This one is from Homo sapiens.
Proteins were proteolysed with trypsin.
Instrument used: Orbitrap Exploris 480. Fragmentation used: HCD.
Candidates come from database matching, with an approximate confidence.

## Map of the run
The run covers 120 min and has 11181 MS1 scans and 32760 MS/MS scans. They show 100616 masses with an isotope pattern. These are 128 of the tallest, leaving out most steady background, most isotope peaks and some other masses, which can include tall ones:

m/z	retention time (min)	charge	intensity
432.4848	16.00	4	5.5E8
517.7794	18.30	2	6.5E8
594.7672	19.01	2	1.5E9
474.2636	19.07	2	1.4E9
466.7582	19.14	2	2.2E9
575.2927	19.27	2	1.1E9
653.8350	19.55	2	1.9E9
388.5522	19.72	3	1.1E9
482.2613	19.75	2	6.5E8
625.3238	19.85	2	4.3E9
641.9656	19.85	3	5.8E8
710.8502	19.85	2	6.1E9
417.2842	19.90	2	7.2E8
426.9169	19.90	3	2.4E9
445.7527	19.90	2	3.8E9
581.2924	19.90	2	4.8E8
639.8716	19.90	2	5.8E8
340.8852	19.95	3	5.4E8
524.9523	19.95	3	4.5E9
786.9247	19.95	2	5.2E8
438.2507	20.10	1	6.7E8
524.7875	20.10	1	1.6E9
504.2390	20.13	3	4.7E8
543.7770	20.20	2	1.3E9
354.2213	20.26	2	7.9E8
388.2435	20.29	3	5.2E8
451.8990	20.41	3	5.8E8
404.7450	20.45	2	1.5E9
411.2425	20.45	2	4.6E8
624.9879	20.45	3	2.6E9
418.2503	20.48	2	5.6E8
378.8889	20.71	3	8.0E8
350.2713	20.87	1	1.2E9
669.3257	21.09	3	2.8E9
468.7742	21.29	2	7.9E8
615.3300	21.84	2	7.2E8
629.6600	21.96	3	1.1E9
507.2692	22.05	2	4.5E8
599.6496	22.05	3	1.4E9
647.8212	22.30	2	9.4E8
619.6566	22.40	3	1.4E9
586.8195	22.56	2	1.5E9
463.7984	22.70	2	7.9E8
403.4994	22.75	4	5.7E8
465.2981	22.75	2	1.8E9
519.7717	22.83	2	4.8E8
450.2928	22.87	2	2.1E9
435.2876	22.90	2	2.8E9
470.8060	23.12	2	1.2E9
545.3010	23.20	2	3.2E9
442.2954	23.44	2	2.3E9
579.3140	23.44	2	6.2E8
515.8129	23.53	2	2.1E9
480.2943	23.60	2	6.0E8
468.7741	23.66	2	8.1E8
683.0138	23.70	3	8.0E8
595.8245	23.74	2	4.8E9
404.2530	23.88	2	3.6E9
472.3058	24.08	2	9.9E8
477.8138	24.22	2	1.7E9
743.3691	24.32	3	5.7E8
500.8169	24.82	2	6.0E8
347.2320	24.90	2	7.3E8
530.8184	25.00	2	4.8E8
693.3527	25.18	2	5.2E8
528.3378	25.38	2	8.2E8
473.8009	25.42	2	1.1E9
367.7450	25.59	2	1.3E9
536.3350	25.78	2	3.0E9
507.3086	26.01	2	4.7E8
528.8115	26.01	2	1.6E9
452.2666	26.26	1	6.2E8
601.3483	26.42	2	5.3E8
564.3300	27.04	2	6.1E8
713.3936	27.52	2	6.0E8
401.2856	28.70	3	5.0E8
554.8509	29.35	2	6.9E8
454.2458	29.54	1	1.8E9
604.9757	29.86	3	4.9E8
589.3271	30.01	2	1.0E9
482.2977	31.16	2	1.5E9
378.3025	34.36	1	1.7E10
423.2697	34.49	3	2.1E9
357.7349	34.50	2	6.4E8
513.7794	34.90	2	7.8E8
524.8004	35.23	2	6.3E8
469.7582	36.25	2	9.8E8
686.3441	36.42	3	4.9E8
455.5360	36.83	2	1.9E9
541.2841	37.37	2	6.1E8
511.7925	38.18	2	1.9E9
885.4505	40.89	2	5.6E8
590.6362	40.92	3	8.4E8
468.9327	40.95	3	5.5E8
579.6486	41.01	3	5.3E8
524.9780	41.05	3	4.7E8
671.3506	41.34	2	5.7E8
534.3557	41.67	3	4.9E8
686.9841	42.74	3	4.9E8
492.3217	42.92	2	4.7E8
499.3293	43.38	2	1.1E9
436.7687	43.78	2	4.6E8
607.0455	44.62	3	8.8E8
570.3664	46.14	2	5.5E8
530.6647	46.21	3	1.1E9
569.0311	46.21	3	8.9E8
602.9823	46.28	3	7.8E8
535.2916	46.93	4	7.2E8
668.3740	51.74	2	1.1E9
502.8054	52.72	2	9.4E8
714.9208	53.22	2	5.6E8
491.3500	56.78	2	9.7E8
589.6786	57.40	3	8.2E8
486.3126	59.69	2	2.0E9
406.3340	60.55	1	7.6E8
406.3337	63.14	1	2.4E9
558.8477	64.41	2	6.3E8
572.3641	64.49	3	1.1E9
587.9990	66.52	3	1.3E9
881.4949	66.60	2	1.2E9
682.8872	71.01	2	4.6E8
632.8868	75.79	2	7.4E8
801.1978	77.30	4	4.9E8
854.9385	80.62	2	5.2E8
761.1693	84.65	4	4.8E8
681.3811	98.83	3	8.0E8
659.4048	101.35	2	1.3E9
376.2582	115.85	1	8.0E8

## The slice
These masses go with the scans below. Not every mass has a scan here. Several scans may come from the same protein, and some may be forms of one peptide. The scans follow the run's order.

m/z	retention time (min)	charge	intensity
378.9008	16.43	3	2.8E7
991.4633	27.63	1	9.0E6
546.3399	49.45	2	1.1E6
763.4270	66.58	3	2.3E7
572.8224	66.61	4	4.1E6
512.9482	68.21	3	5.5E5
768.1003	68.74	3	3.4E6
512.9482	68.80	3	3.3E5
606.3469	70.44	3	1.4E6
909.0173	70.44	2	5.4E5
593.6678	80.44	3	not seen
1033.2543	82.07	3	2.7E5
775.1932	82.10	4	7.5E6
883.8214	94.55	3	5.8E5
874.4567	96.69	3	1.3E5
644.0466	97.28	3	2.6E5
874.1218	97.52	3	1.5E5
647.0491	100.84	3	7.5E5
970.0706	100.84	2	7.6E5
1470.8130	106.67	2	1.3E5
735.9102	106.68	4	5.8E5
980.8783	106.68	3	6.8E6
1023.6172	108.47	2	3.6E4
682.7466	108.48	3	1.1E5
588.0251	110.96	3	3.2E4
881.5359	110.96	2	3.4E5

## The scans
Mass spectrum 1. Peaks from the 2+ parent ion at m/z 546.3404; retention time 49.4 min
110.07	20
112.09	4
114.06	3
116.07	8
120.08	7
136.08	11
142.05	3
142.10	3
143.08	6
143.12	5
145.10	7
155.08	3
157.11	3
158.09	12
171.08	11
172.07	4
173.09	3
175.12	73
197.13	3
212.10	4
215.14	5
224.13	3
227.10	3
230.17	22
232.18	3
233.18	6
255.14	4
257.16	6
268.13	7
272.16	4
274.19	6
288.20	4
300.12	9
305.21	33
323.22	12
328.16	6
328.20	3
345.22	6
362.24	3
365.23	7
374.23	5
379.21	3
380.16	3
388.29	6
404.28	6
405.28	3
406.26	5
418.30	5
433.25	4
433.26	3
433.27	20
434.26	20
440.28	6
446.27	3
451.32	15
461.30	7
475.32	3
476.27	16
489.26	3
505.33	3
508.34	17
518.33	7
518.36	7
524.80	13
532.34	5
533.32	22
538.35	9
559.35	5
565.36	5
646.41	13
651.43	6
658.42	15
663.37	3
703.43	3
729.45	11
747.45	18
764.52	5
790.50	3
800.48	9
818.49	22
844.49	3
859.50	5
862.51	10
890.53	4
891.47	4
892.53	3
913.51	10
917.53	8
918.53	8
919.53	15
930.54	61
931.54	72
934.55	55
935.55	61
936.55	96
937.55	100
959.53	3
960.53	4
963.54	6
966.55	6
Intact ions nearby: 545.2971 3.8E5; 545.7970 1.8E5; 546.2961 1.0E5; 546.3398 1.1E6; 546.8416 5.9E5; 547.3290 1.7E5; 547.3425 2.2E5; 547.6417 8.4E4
Interpreted peaks:
112.09	Imm-R-NH3
157.11	y1-H2O
158.09	y1-NH3
175.12	y1
257.16	y2-NH3
272.16	internal TAV
274.19	y2
305.21	cleaved tag
328.20	y3-NH3
345.22	y3
406.26	a1
434.26	b1
446.27	y4
505.33	a2
533.32	b2
559.35	y5
646.41	b3
658.42	y6
729.45	b4-H2O
747.45	b4
790.50	a5
800.48	b5-H2O
818.49	b5
Top hit: [TMTpro]-EVITAVR (confidence 99%)

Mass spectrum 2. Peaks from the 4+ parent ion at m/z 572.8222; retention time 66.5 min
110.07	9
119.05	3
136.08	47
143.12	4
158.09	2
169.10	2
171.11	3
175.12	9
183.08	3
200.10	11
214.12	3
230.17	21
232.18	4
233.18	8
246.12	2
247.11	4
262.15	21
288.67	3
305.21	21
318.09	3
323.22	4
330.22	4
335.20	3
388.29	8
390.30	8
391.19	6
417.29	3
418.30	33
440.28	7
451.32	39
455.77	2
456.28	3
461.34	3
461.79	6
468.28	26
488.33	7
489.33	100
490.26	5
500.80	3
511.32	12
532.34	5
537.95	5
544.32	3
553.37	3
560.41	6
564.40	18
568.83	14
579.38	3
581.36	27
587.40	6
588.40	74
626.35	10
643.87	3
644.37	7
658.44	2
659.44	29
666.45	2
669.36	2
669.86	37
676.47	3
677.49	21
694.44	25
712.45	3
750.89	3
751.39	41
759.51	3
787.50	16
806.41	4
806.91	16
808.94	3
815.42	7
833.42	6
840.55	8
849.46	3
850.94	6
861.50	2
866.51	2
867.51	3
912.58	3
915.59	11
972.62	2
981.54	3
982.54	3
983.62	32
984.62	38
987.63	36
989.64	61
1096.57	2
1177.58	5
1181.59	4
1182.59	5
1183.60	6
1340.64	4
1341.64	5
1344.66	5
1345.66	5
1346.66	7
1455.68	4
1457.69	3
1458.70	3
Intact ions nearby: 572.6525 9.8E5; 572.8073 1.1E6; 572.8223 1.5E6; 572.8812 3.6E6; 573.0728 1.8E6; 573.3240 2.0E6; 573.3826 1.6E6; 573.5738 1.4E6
Interpreted peaks:
136.08	Imm-Y
143.12	internal AV-CO
158.09	y1-NH3
171.11	internal AV
175.12	y1
200.10	internal AQ
262.15	y2
305.21	cleaved tag
318.09	internal SDD
390.30	a1
391.19	y3
418.30	b1
461.34	a2
461.79	y5^2+
489.33	b2
490.26	y4
511.32	y6^2+
560.41	a3
568.83	y7^2+
588.40	b3
626.35	y8^2+
659.44	b4
669.86	y9^2+
751.39	y10^2+
787.50	b5
806.41	y11-H2O^2+
806.91	y11-NH3^2+
815.42	y11^2+
850.94	y12^2+
Top hit: [TMTpro]-IAVAQYSDDVK[TMTpro]VESR (confidence 99%)

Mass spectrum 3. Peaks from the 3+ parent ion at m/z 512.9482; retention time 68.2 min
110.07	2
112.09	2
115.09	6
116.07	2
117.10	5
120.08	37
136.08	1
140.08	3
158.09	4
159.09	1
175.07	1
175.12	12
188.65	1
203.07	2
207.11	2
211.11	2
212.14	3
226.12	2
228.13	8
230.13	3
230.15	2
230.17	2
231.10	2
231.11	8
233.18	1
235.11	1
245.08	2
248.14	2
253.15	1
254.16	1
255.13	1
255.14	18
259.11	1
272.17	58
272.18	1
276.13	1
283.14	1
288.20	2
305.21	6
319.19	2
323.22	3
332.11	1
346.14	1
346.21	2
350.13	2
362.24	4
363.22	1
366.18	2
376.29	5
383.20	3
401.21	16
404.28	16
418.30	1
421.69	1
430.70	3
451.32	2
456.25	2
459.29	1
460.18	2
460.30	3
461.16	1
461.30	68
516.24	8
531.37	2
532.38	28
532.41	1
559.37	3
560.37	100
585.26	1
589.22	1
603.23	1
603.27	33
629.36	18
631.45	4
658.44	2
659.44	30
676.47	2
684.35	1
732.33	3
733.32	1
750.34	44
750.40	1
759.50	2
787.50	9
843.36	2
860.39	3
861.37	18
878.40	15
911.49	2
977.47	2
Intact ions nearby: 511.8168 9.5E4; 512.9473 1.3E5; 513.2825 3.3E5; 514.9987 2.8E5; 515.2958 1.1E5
Interpreted peaks:
112.09	Imm-R-NH3
120.08	Imm-F
158.09	y1-NH3
175.07	internal SD-CO
175.12	y1
203.07	internal SD
207.11	internal FS-CO
228.13	internal VQ
235.11	internal FS
245.08	internal DE
248.14	internal QF-CO
254.16	y2-H2O
255.14	y2-NH3
272.17	y2
276.13	internal QF
305.21	cleaved tag
332.11	internal SDE
350.13	internal FSD
376.29	a1
383.20	y3-H2O
401.21	y3
404.28	b1
430.70	y7-H2O^2+
461.30	b2
516.24	y4
532.38	a3
560.37	b3
585.26	y5-H2O
603.27	y5
631.45	a4
659.44	b4
732.33	y6-H2O
733.32	y6-NH3
750.34	y6
759.50	a5
787.50	b5
860.39	y7-H2O
861.37	y7-NH3
878.40	y7
977.47	y8
Top hit: [TMTpro]-VGVVQFSDEPR (confidence 99%)

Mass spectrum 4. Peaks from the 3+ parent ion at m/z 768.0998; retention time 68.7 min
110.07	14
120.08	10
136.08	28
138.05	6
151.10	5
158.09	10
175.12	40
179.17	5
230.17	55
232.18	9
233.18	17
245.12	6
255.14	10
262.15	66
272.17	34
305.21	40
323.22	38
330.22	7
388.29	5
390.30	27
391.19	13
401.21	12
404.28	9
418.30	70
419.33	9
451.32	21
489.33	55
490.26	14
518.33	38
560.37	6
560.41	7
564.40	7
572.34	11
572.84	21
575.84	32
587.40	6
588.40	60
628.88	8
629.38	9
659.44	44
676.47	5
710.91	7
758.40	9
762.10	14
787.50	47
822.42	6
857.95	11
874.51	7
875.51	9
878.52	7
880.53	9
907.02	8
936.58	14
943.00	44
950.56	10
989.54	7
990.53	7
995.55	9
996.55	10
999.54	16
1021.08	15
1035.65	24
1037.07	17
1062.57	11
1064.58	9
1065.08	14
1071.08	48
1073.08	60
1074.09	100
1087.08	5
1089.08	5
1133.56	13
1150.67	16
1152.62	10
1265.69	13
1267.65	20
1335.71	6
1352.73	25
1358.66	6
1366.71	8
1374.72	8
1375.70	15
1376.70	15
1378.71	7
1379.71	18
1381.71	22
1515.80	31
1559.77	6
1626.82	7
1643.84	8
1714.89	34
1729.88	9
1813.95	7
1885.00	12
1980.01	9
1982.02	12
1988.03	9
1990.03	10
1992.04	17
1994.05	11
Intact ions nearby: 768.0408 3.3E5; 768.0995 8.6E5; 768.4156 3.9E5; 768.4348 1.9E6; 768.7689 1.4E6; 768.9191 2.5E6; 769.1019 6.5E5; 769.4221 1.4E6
Interpreted peaks:
136.08	Imm-Y
158.09	y1-NH3
175.12	y1
245.12	y2-NH3
262.15	y2
305.21	cleaved tag
390.30	a1
418.30	b1
489.33	b2
518.33	y6^2+
560.41	a3
575.84	y7^2+
588.40	b3
659.44	b4
758.40	y10^2+
762.10	parent-H2O^3+
787.50	b5
822.42	y11^2+
857.95	y12^2+
936.58	y5
943.00	y14^2+
950.56	b6
1021.08	b13^2+
1035.65	y6
1150.67	y7
1152.62	b8
1265.69	y8
1267.65	b9
1335.71	y9-NH3
1352.73	y9
1366.71	b10
1515.80	y10
1626.82	y11-NH3
1643.84	y11
1714.89	y12
1813.95	y13
1885.00	y14
Top hit: [TMTpro]-IAVAQYSDDVK[TMTpro]VE[Methyl]SR (confidence 40%)

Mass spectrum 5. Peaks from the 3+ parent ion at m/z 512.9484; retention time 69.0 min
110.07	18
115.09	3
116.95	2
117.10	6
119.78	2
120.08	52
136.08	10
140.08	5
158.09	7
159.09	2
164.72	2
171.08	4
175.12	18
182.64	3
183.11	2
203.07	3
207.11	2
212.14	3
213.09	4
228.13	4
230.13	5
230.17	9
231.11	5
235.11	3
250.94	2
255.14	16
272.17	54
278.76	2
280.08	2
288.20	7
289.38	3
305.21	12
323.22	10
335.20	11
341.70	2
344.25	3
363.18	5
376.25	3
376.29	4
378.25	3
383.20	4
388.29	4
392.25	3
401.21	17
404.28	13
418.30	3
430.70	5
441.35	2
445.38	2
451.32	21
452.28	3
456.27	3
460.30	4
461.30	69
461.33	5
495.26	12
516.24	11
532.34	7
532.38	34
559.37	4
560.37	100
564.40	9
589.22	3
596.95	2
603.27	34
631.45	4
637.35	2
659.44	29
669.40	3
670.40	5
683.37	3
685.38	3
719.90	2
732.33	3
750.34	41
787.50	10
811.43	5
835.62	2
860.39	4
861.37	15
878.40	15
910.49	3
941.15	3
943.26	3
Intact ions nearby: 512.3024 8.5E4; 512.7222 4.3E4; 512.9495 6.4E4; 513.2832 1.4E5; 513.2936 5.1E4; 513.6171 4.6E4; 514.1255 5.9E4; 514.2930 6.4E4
The same precursor as scan 3. The peaks in common include scan 3's b5, y1, y2, y3, y4, y5, y6 and y7.
Interpreted peaks:
120.08	Imm-F
158.09	y1-NH3
175.12	y1
203.07	internal SD
207.11	internal FS-CO
228.13	internal VQ
235.11	internal FS
255.14	y2-NH3
272.17	y2
305.21	cleaved tag
376.29	a1
383.20	y3-H2O
401.21	y3
404.28	b1
430.70	y7-H2O^2+
461.30	b2
516.24	y4
532.38	a3
560.37	b3
603.27	y5
631.45	a4
659.44	b4
732.33	y6-H2O
750.34	y6
787.50	b5
860.39	y7-H2O
861.37	y7-NH3
878.40	y7
Top hit: [TMTpro]-VGVVQFSDEPR (confidence 99%)

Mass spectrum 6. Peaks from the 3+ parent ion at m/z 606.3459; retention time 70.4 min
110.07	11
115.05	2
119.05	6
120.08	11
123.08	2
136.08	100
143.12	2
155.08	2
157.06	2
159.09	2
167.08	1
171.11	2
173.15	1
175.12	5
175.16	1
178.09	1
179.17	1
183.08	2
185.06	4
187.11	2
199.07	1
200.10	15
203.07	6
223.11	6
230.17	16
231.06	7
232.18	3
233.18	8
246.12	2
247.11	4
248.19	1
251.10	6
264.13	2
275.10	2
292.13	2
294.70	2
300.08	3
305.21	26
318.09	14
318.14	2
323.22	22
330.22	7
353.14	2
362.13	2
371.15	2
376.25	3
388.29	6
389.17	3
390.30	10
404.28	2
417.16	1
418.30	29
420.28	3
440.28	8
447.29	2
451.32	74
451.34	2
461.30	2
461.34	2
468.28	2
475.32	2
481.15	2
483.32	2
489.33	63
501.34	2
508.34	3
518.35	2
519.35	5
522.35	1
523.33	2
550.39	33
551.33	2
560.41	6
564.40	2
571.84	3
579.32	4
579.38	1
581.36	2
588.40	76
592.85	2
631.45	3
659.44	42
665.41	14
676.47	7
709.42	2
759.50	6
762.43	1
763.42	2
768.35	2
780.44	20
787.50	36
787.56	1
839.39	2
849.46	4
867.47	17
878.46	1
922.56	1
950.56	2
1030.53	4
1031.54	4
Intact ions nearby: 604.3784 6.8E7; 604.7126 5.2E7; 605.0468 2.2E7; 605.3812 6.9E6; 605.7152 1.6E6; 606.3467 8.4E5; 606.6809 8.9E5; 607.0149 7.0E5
Relative to scan 2, this peptide measures about 471.24 Da lighter. The peaks in common include that scan's b1, b2, b3, b4 and b5.
Interpreted peaks:
136.08	Imm-Y
143.12	internal AV-CO
171.11	internal AV
185.06	internal SD-H2O
200.10	internal AQ
203.07	internal SD
223.11	internal YS-CO
231.06	internal DD
251.10	internal YS
264.13	internal QY-CO
292.13	internal QY
300.08	internal SDD-H2O
305.21	cleaved tag
318.09	internal SDD
390.30	a1
417.16	internal SDDV
418.30	b1
451.32	y1
461.34	a2
481.15	internal YSDD
489.33	b2
550.39	y2
560.41	a3
588.40	b3
631.45	a4
659.44	b4
665.41	y3
759.50	a5
762.43	y4-H2O
780.44	y4
787.50	b5
849.46	y5-H2O
867.47	y5
922.56	a6
950.56	b6
1030.53	y6
1031.54	y6 M+1
Top hit: [TMTpro]-IAVAQYSDDVK[TMTpro] (confidence 99%)

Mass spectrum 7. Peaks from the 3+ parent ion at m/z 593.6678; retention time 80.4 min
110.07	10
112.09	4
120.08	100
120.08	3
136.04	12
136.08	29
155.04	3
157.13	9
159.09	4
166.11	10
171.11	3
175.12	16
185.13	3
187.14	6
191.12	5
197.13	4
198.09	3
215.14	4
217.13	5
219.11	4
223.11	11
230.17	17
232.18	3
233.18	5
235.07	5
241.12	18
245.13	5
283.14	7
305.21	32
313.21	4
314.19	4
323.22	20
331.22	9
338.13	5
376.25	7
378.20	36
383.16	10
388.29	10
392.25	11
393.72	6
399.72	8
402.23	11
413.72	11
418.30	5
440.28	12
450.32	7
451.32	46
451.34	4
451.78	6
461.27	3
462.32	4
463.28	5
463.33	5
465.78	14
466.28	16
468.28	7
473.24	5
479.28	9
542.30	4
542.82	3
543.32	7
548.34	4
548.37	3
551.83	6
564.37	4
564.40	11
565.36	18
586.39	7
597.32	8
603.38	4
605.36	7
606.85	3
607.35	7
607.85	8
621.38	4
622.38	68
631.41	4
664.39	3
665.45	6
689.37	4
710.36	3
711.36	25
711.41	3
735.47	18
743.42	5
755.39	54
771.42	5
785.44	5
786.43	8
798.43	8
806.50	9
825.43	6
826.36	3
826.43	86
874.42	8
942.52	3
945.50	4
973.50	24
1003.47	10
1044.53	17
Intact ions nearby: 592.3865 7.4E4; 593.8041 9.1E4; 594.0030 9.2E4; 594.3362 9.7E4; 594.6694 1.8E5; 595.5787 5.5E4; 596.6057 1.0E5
Interpreted peaks:
120.08	Imm-F
157.13	internal AI-CO
171.11	internal IG
185.13	internal AI
191.12	internal AF-CO
219.11	internal AF
235.07	internal M[Dioxidation]A
305.21	cleaved tag
392.25	b1
451.32	y1
461.27	b2-H2O
479.28	b2
548.34	y2-NH3
564.37	a3
565.36	y2
605.36	y3-NH3
622.38	y3
735.47	y4
755.39	b4
798.43	a5
806.50	y5
826.43	b5
945.50	a6
973.50	b6
1044.53	b7
Top hit: [TMTpro]-SSIM[Dioxidation]AFAIGNK[TMTpro] (confidence 90%)

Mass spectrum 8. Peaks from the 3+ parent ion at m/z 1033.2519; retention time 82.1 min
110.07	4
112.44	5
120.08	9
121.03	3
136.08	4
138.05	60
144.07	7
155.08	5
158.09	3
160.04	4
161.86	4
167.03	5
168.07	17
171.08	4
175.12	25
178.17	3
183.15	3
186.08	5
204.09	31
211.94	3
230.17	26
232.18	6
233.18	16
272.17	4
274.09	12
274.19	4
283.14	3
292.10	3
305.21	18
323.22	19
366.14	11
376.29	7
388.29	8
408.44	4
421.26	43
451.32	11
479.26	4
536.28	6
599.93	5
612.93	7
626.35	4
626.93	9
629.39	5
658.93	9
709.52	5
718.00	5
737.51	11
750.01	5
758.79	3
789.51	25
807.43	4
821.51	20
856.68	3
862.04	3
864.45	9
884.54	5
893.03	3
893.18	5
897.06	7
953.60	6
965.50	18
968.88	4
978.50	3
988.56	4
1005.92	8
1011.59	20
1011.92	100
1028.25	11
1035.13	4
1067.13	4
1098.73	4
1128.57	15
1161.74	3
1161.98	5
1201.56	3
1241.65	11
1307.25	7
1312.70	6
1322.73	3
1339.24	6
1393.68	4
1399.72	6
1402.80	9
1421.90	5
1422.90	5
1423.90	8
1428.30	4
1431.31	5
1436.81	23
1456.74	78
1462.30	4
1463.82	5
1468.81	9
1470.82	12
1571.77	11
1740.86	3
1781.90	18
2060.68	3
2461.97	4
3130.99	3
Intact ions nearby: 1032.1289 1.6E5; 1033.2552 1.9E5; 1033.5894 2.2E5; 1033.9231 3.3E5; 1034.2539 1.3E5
Interpreted peaks:
120.08	Imm-F
136.08	Imm-Y
158.09	y1-NH3
175.12	y1
274.19	y2
305.21	cleaved tag
421.26	y3
536.28	y4
658.93	b3^2+
709.52	a1
737.51	b1
807.43	y7
821.51	b6^2+
864.45	y8
884.54	b2
965.50	y9
1011.92	parent-CH4SO^3+
1067.13	b11^2+
1128.57	y10
1241.65	y11
1339.24	b17^2+
1399.72	y13
1456.74	y14
1571.77	y15
1781.90	y17
Top hit: [TMTpro]-K[TMTpro]M[Oxidation]K[TMTpro]PLDGSALYTGSALDFVR (confidence 99%)

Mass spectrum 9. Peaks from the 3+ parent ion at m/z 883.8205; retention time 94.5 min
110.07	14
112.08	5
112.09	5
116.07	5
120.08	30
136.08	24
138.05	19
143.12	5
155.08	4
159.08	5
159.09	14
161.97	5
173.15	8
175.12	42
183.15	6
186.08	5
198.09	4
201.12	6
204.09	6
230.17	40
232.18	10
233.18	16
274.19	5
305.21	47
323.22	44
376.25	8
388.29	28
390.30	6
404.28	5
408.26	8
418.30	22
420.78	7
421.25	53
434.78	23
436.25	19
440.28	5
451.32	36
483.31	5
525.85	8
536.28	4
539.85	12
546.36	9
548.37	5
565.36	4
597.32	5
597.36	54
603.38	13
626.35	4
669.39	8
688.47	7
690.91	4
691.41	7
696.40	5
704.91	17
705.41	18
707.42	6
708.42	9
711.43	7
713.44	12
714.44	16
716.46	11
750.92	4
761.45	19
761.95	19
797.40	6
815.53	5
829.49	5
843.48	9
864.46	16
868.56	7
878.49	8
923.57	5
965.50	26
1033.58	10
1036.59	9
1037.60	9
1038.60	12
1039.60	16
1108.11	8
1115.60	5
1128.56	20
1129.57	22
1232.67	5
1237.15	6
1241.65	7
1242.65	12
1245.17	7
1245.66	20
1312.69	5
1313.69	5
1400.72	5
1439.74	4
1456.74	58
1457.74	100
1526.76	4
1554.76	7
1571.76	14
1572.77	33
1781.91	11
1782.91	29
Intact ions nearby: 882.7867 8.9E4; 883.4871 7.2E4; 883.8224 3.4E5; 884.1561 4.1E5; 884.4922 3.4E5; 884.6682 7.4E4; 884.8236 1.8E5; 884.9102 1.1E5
Relative to scan 8, the neutral mass is about 448.29 Da lighter. The peaks in common include that scan's y4, y8, y9, y10, y11, y14, y15 and y17. Moved by the same mass, divided by the ion's charge: that scan's b2 to 436.25 (b1 here), b3^2+ to 434.78 (b2^2+ here), b6^2+ to 597.36 (b5^2+ here).
Interpreted peaks:
112.09	Imm-R-NH3
120.08	Imm-F
136.08	Imm-Y
175.12	y1
274.19	y2
305.21	cleaved tag
408.26	a1
421.25	y3
434.78	b2^2+
436.25	b1
483.31	b3^2+
536.28	y4
539.85	b4^2+
597.36	b5^2+
669.39	b7^2+
704.91	b8^2+
705.41	b8^2+ M+1
761.45	b9^2+
761.95	b9^2+ M+1
864.46	y8
868.56	b2
965.50	y9
1128.56	y10
1129.57	y10 M+1
1241.65	y11
1312.69	y12
1313.69	y12 M+1
1456.74	y14
1457.74	y14 M+1
1571.76	y15
1781.91	y17
Top hit: [TMTpro]-MK[TMTpro]PLDGSALYTGSALDFVR (confidence 99%)

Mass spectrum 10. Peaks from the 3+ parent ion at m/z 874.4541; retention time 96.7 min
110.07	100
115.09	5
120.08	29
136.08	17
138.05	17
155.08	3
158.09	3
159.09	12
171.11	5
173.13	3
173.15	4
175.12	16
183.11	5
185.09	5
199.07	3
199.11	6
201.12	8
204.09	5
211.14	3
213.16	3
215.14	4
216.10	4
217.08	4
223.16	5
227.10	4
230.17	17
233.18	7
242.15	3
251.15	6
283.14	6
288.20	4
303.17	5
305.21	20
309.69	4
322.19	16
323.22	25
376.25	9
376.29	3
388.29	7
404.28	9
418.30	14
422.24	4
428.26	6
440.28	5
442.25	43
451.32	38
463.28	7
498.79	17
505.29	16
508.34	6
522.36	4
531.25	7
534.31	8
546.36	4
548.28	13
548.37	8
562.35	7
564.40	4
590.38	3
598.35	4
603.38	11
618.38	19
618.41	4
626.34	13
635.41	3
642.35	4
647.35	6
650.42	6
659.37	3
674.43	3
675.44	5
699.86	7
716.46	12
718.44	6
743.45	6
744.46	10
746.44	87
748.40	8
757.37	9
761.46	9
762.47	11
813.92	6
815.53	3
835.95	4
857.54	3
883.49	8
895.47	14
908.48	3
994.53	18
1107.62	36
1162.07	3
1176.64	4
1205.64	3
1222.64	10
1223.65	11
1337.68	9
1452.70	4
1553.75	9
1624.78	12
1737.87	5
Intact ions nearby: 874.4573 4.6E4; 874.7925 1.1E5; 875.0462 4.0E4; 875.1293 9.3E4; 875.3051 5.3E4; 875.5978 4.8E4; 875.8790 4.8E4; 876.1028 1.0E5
Interpreted peaks:
110.07	Imm-H
120.08	Imm-F
158.09	y1-NH3
173.13	internal TV-CO
175.12	y1
183.11	internal TV-H2O
199.07	internal TD-H2O
199.11	internal PE-CO
201.12	internal TV
213.16	internal LV
217.08	internal TD
223.16	internal HI-CO
227.10	internal PE
242.15	internal LQ
251.15	internal HI
305.21	cleaved tag
322.19	y2
376.25	b1
442.25	b5^2+
498.79	b6^2+
505.29	b2
531.25	y4-NH3
534.31	b7^2+
548.28	y4
590.38	a3
618.38	b3
642.35	b9^2+
647.35	y5
699.86	b10^2+
718.44	a4
746.44	b4
748.40	y6
757.37	b11^2+
813.92	b12^2+
883.49	b5
895.47	y7
994.53	y8
1107.62	y9
1222.64	y10
1223.65	y10 M+1
1337.68	y11
1452.70	y12
1553.75	y13
1624.78	y14
1737.87	y15
Top hit: [TMTpro]-AELQHIATDDN[Deamidated]LVFTVPEFR isolated at M+1 (confidence 90%)

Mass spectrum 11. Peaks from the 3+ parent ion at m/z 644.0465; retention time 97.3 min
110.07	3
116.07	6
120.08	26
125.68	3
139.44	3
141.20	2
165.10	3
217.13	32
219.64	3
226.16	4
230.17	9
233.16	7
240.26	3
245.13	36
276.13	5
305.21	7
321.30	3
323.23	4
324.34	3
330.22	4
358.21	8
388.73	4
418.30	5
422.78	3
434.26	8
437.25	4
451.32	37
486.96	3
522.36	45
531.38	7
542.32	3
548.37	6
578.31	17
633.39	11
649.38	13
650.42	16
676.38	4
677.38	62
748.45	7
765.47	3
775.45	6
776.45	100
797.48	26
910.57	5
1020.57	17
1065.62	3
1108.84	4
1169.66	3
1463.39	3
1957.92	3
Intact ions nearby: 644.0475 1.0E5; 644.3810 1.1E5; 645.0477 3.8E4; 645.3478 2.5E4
Interpreted peaks:
120.08	Imm-F
217.13	internal PF-CO
226.16	y1^2+
245.13	internal PF
276.13	internal FQ
305.21	cleaved tag
358.21	internal PFI
434.26	b1
451.32	y1
522.36	y2
578.31	b3
633.39	y3-NH3
649.38	a4
650.42	y3
677.38	b4
748.45	a5
776.45	b5
797.48	y4
910.57	y5
1020.57	b7
Top hit: [TMTpro]-Q[Deamidated]SGVVPFIFQAK[TMTpro] (confidence 99%)

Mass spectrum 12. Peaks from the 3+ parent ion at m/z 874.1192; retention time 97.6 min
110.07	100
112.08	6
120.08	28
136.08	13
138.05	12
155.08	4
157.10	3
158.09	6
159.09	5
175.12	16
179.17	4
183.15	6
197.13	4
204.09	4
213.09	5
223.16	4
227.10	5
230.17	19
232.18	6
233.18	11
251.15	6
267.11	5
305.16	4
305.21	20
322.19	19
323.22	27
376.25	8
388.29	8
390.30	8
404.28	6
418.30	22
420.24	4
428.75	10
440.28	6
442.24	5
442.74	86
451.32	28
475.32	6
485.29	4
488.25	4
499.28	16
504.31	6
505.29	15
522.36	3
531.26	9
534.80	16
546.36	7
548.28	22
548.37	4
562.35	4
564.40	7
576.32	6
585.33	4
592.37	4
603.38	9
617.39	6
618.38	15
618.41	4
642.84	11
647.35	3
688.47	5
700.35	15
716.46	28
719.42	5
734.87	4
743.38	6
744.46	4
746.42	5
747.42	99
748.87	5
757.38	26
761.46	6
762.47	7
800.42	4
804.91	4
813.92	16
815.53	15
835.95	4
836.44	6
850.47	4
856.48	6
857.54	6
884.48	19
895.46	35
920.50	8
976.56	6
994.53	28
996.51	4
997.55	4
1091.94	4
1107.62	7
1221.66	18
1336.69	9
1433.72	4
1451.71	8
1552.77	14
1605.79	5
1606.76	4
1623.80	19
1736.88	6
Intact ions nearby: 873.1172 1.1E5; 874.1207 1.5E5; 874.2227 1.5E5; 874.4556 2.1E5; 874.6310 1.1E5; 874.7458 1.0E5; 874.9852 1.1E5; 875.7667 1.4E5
Interpreted peaks:
110.07	Imm-H
120.08	Imm-F
158.09	y1-NH3
175.12	y1
197.13	internal VP
223.16	internal HI-CO
227.10	internal PE
251.15	internal HI
267.11	internal Q[Deamidated]H
305.16	y2-NH3
305.21	cleaved tag
322.19	y2
376.25	b1
442.74	b5^2+
499.28	b6^2+
505.29	b2
531.26	y4-NH3
534.80	b7^2+
548.28	y4
576.32	b8-H2O^2+
585.33	b8^2+
618.38	b3
642.84	b9^2+
647.35	y5
700.35	b10^2+
719.42	a4
747.42	b4
748.87	b11-NH3^2+
757.38	b11^2+
804.91	b12-H2O^2+
813.92	b12^2+
856.48	a5
884.48	b5
895.46	y7
994.53	y8
997.55	b6
1107.62	y9
1221.66	y10
1336.69	y11
1451.71	y12
1552.77	y13
1605.79	y14-H2O
1606.76	y14-NH3
1623.80	y14
1736.88	y15
Top hit: [TMTpro]-AELQ[Deamidated]HIATDDNLVFTVPEFR (confidence 99%)

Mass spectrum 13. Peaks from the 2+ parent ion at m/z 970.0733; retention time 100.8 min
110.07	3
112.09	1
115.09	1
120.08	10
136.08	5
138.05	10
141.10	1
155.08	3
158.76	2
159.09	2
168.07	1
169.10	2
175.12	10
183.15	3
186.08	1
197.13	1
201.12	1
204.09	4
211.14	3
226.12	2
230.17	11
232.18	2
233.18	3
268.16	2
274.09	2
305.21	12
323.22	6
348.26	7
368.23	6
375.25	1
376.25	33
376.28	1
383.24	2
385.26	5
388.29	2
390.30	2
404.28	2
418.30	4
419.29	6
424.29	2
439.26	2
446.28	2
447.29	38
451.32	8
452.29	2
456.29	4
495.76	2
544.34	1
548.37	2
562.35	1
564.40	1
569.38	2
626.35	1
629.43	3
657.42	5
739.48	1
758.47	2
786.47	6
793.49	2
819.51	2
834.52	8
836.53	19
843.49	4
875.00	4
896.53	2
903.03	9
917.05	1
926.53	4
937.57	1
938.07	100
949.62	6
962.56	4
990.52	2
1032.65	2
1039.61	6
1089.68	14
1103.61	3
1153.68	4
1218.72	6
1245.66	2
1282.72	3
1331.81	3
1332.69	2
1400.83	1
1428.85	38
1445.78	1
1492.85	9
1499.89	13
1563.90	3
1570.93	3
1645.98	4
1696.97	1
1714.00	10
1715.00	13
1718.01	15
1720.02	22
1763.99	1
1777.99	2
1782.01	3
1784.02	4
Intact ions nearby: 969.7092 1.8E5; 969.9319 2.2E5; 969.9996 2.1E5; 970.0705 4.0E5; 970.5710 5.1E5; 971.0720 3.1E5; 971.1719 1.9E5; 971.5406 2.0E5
Interpreted peaks:
112.09	Imm-R-NH3
175.12	y1
268.16	internal LPG
305.21	cleaved tag
348.26	a1
368.23	y3-NH3
376.25	b1
385.26	y3
419.29	a2
439.26	y4-NH3
447.29	b2
452.29	internal PGLLA
456.29	y4
544.34	b3
569.38	y5
629.43	a4
657.42	b4
739.48	y7
758.47	a5
786.47	b5
819.51	y8-NH3
836.53	y8
843.49	b6
926.53	b7-CH4SO
938.07	parent-CH4SO^2+
949.62	y9
990.52	b7
1032.65	y10-CH4SO
1039.61	b8-CH4SO
1089.68	y11-CH4SO
1103.61	b8
1153.68	y11
1218.72	y12-CH4SO
1282.72	y12
1428.85	y14-CH4SO
1492.85	y14
1499.89	y15-CH4SO
1563.90	y15
Top hit: [TMTpro]-AAPLQ[Deamidated]GM[Oxidation]LPGLLAPLR (confidence 99%)

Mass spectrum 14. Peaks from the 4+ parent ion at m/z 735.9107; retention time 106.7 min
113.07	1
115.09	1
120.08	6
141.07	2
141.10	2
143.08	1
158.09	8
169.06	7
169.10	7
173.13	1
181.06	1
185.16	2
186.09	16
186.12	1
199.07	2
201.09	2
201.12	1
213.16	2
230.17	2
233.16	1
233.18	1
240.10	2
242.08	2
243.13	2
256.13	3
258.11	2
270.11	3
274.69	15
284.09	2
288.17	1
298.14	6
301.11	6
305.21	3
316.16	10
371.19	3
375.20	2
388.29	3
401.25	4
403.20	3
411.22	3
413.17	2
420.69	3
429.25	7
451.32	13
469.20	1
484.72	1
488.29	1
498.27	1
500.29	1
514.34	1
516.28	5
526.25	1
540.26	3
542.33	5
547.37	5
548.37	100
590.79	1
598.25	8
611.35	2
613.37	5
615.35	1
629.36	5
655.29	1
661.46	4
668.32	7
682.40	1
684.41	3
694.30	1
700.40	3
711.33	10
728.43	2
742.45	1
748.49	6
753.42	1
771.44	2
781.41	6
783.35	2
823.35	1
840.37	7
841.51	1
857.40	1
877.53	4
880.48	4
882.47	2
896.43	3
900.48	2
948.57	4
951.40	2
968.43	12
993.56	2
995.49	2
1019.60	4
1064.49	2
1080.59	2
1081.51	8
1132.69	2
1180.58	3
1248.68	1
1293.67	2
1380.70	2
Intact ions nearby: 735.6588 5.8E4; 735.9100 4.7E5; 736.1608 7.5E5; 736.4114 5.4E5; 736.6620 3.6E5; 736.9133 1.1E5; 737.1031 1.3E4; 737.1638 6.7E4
Interpreted peaks:
115.09	internal AA-CO
120.08	Imm-F
141.10	internal PA-CO
143.08	internal AA
158.09	a2
169.06	b2-NH3
169.10	internal PA
173.13	internal LS-CO
185.16	internal IV-CO
186.09	b2
201.09	internal AE
201.12	internal LS
213.16	internal IV
240.10	internal EQ-H2O
243.13	internal EL
256.13	internal SPA
258.11	internal EQ
274.69	y2^2+
284.09	b3-NH3
298.14	internal PAE
301.11	b3
305.21	cleaved tag
316.16	internal PAF
371.19	internal LEQ
403.20	internal SPAF
411.22	internal PAEL
413.17	internal DPAE
429.25	internal PAFI
451.32	y1
469.20	b5
540.26	internal PAELE
542.33	internal PAFIL
548.37	y2
598.25	b6
613.37	internal PAFILA
661.46	y3
668.32	internal PAELEQ
694.30	b7-NH3
711.33	b7
748.49	y4
823.35	b8-NH3
840.37	b8
877.53	y5
948.57	y6
951.40	b9-NH3
968.43	b9
1019.60	y7
1064.49	b10-NH3
1081.51	b10
1132.69	y8
1180.58	b11
1293.67	b12
1380.70	b13
Top hit: NADPAELEQIVLSPAFILAAESLPK[TMTpro] (confidence 99%)

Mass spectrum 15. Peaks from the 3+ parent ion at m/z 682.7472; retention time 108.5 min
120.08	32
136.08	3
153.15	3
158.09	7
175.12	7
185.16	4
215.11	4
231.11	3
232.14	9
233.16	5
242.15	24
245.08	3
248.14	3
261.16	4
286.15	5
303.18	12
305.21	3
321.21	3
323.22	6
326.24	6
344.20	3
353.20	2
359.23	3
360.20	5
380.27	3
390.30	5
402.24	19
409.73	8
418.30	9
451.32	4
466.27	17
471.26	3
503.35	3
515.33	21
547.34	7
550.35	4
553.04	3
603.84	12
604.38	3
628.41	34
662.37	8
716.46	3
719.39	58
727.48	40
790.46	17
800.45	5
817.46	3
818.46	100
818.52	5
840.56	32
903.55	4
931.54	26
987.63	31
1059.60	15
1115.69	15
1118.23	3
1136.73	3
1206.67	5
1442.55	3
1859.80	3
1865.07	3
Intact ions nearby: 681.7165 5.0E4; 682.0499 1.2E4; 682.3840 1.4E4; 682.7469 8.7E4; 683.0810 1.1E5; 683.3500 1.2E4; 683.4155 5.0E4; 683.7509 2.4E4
Interpreted peaks:
120.08	Imm-F
158.09	y1-NH3
175.12	y1
215.11	y2-NH3
232.14	y2
233.16	internal FL-CO
242.15	internal LQ
245.08	internal ED
261.16	internal FL
286.15	y3-NH3
303.18	y3
305.21	cleaved tag
326.24	internal LVL
390.30	a1
402.24	y4
418.30	b1
515.33	y5
547.34	b2
628.41	y6
662.37	b3
719.39	b4
727.48	y7
790.46	a5
800.45	b5-H2O
818.46	b5
840.56	y8
903.55	a6
931.54	b6
987.63	y9
1059.60	b7
1115.69	y10
1206.67	b8
Top hit: [TMTpro]-IEDGVLQFLVLLVAGR (confidence 99%)

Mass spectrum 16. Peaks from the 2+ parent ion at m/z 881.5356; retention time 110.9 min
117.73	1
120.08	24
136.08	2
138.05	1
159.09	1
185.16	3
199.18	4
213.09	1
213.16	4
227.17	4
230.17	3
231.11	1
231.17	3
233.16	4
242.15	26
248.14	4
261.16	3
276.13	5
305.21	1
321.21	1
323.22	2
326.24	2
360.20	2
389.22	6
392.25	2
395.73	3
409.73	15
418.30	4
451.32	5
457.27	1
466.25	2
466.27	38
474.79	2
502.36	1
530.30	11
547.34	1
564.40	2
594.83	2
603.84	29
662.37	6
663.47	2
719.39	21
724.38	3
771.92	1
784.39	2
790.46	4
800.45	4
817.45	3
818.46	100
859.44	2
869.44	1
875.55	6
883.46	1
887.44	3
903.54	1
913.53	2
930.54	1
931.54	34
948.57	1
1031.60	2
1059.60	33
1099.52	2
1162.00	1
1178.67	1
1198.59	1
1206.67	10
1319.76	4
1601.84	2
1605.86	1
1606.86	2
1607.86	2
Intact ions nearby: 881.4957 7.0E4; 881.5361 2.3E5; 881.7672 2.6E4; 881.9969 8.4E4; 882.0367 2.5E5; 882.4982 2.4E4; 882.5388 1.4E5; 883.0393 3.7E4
Relative to scan 15, the neutral mass is about 284.16 Da lighter. Recurring here: scan 15's b1, b2, b3, b4, b5, b6, b7 and b8. Shifted by that mass: scan 15's y5 to 231.17 (y2 here).
Interpreted peaks:
120.08	Imm-F
199.18	internal LL-CO
213.16	y2-H2O
227.17	internal LL
231.17	y2
233.16	internal FL-CO
242.15	internal LQ
248.14	internal QF-CO
261.16	internal FL
276.13	internal QF
305.21	cleaved tag
326.24	y3-H2O
389.22	internal LQF
418.30	b1
547.34	b2
662.37	b3
719.39	b4
790.46	a5
800.45	b5-H2O
818.46	b5
903.54	a6
913.53	b6-H2O
931.54	b6
1031.60	a7
1059.60	b7
1178.67	a8
1206.67	b8
1319.76	b9
Top hit: [TMTpro]-IEDGVLQFLVLLV (confidence 99%)

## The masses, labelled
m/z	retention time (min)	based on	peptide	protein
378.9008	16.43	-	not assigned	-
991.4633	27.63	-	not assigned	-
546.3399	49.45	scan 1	[TMTpro]-EVITAVR	COL6A3
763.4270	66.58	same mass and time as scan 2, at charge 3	[TMTpro]-IAVAQYSDDVK[TMTpro]VESR	COL6A3
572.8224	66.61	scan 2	[TMTpro]-IAVAQYSDDVK[TMTpro]VESR	COL6A3
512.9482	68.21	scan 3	[TMTpro]-VGVVQFSDEPR	COL6A3
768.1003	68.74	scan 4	[TMTpro]-IAVAQYSDDVK[TMTpro]VE[Methyl]SR (only a guess)	COL6A3, if the peptide is right
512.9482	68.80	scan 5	[TMTpro]-VGVVQFSDEPR	COL6A3
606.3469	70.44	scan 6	[TMTpro]-IAVAQYSDDVK[TMTpro]	COL6A3
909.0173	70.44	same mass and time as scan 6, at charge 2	[TMTpro]-IAVAQYSDDVK[TMTpro]	COL6A3
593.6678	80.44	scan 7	[TMTpro]-SSIM[Dioxidation]AFAIGNK[TMTpro]	COL6A3
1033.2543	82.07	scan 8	[TMTpro]-K[TMTpro]M[Oxidation]K[TMTpro]PLDGSALYTGSALDFVR	COL6A3
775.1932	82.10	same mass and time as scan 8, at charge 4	[TMTpro]-K[TMTpro]M[Oxidation]K[TMTpro]PLDGSALYTGSALDFVR	COL6A3
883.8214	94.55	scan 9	[TMTpro]-MK[TMTpro]PLDGSALYTGSALDFVR	COL6A3
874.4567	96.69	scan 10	[TMTpro]-AELQHIATDDN[Deamidated]LVFTVPEFR isolated at M+1	COL6A3
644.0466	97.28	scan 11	[TMTpro]-Q[Deamidated]SGVVPFIFQAK[TMTpro]	COL6A3
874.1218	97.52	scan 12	[TMTpro]-AELQ[Deamidated]HIATDDNLVFTVPEFR	COL6A3
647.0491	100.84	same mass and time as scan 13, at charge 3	[TMTpro]-AAPLQ[Deamidated]GM[Oxidation]LPGLLAPLR	COL6A3
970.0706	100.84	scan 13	[TMTpro]-AAPLQ[Deamidated]GM[Oxidation]LPGLLAPLR	COL6A3
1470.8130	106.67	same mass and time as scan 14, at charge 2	NADPAELEQIVLSPAFILAAESLPK[TMTpro]	COL6A3
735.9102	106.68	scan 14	NADPAELEQIVLSPAFILAAESLPK[TMTpro]	COL6A3
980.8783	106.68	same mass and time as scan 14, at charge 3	NADPAELEQIVLSPAFILAAESLPK[TMTpro]	COL6A3
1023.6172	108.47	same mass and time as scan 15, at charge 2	[TMTpro]-IEDGVLQFLVLLVAGR	COL6A3
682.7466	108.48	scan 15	[TMTpro]-IEDGVLQFLVLLVAGR	COL6A3
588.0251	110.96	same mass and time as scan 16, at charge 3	[TMTpro]-IEDGVLQFLVLLV	COL6A3
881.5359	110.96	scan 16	[TMTpro]-IEDGVLQFLVLLV	COL6A3

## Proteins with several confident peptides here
- Scans 1, 2, 3, 5, 6, 7, 8, 9, 10, 11, 12, 13, 14, 15 and 16: 13 peptides of Collagen alpha-3(VI) chain (COL6A3, P12111). These scans cover residues 281-291, 387-406, 507-533, 575-585, 610-625, 875-889, 936-951 and 965-1001 of its 3177 residues. Scan 4 may belong here too.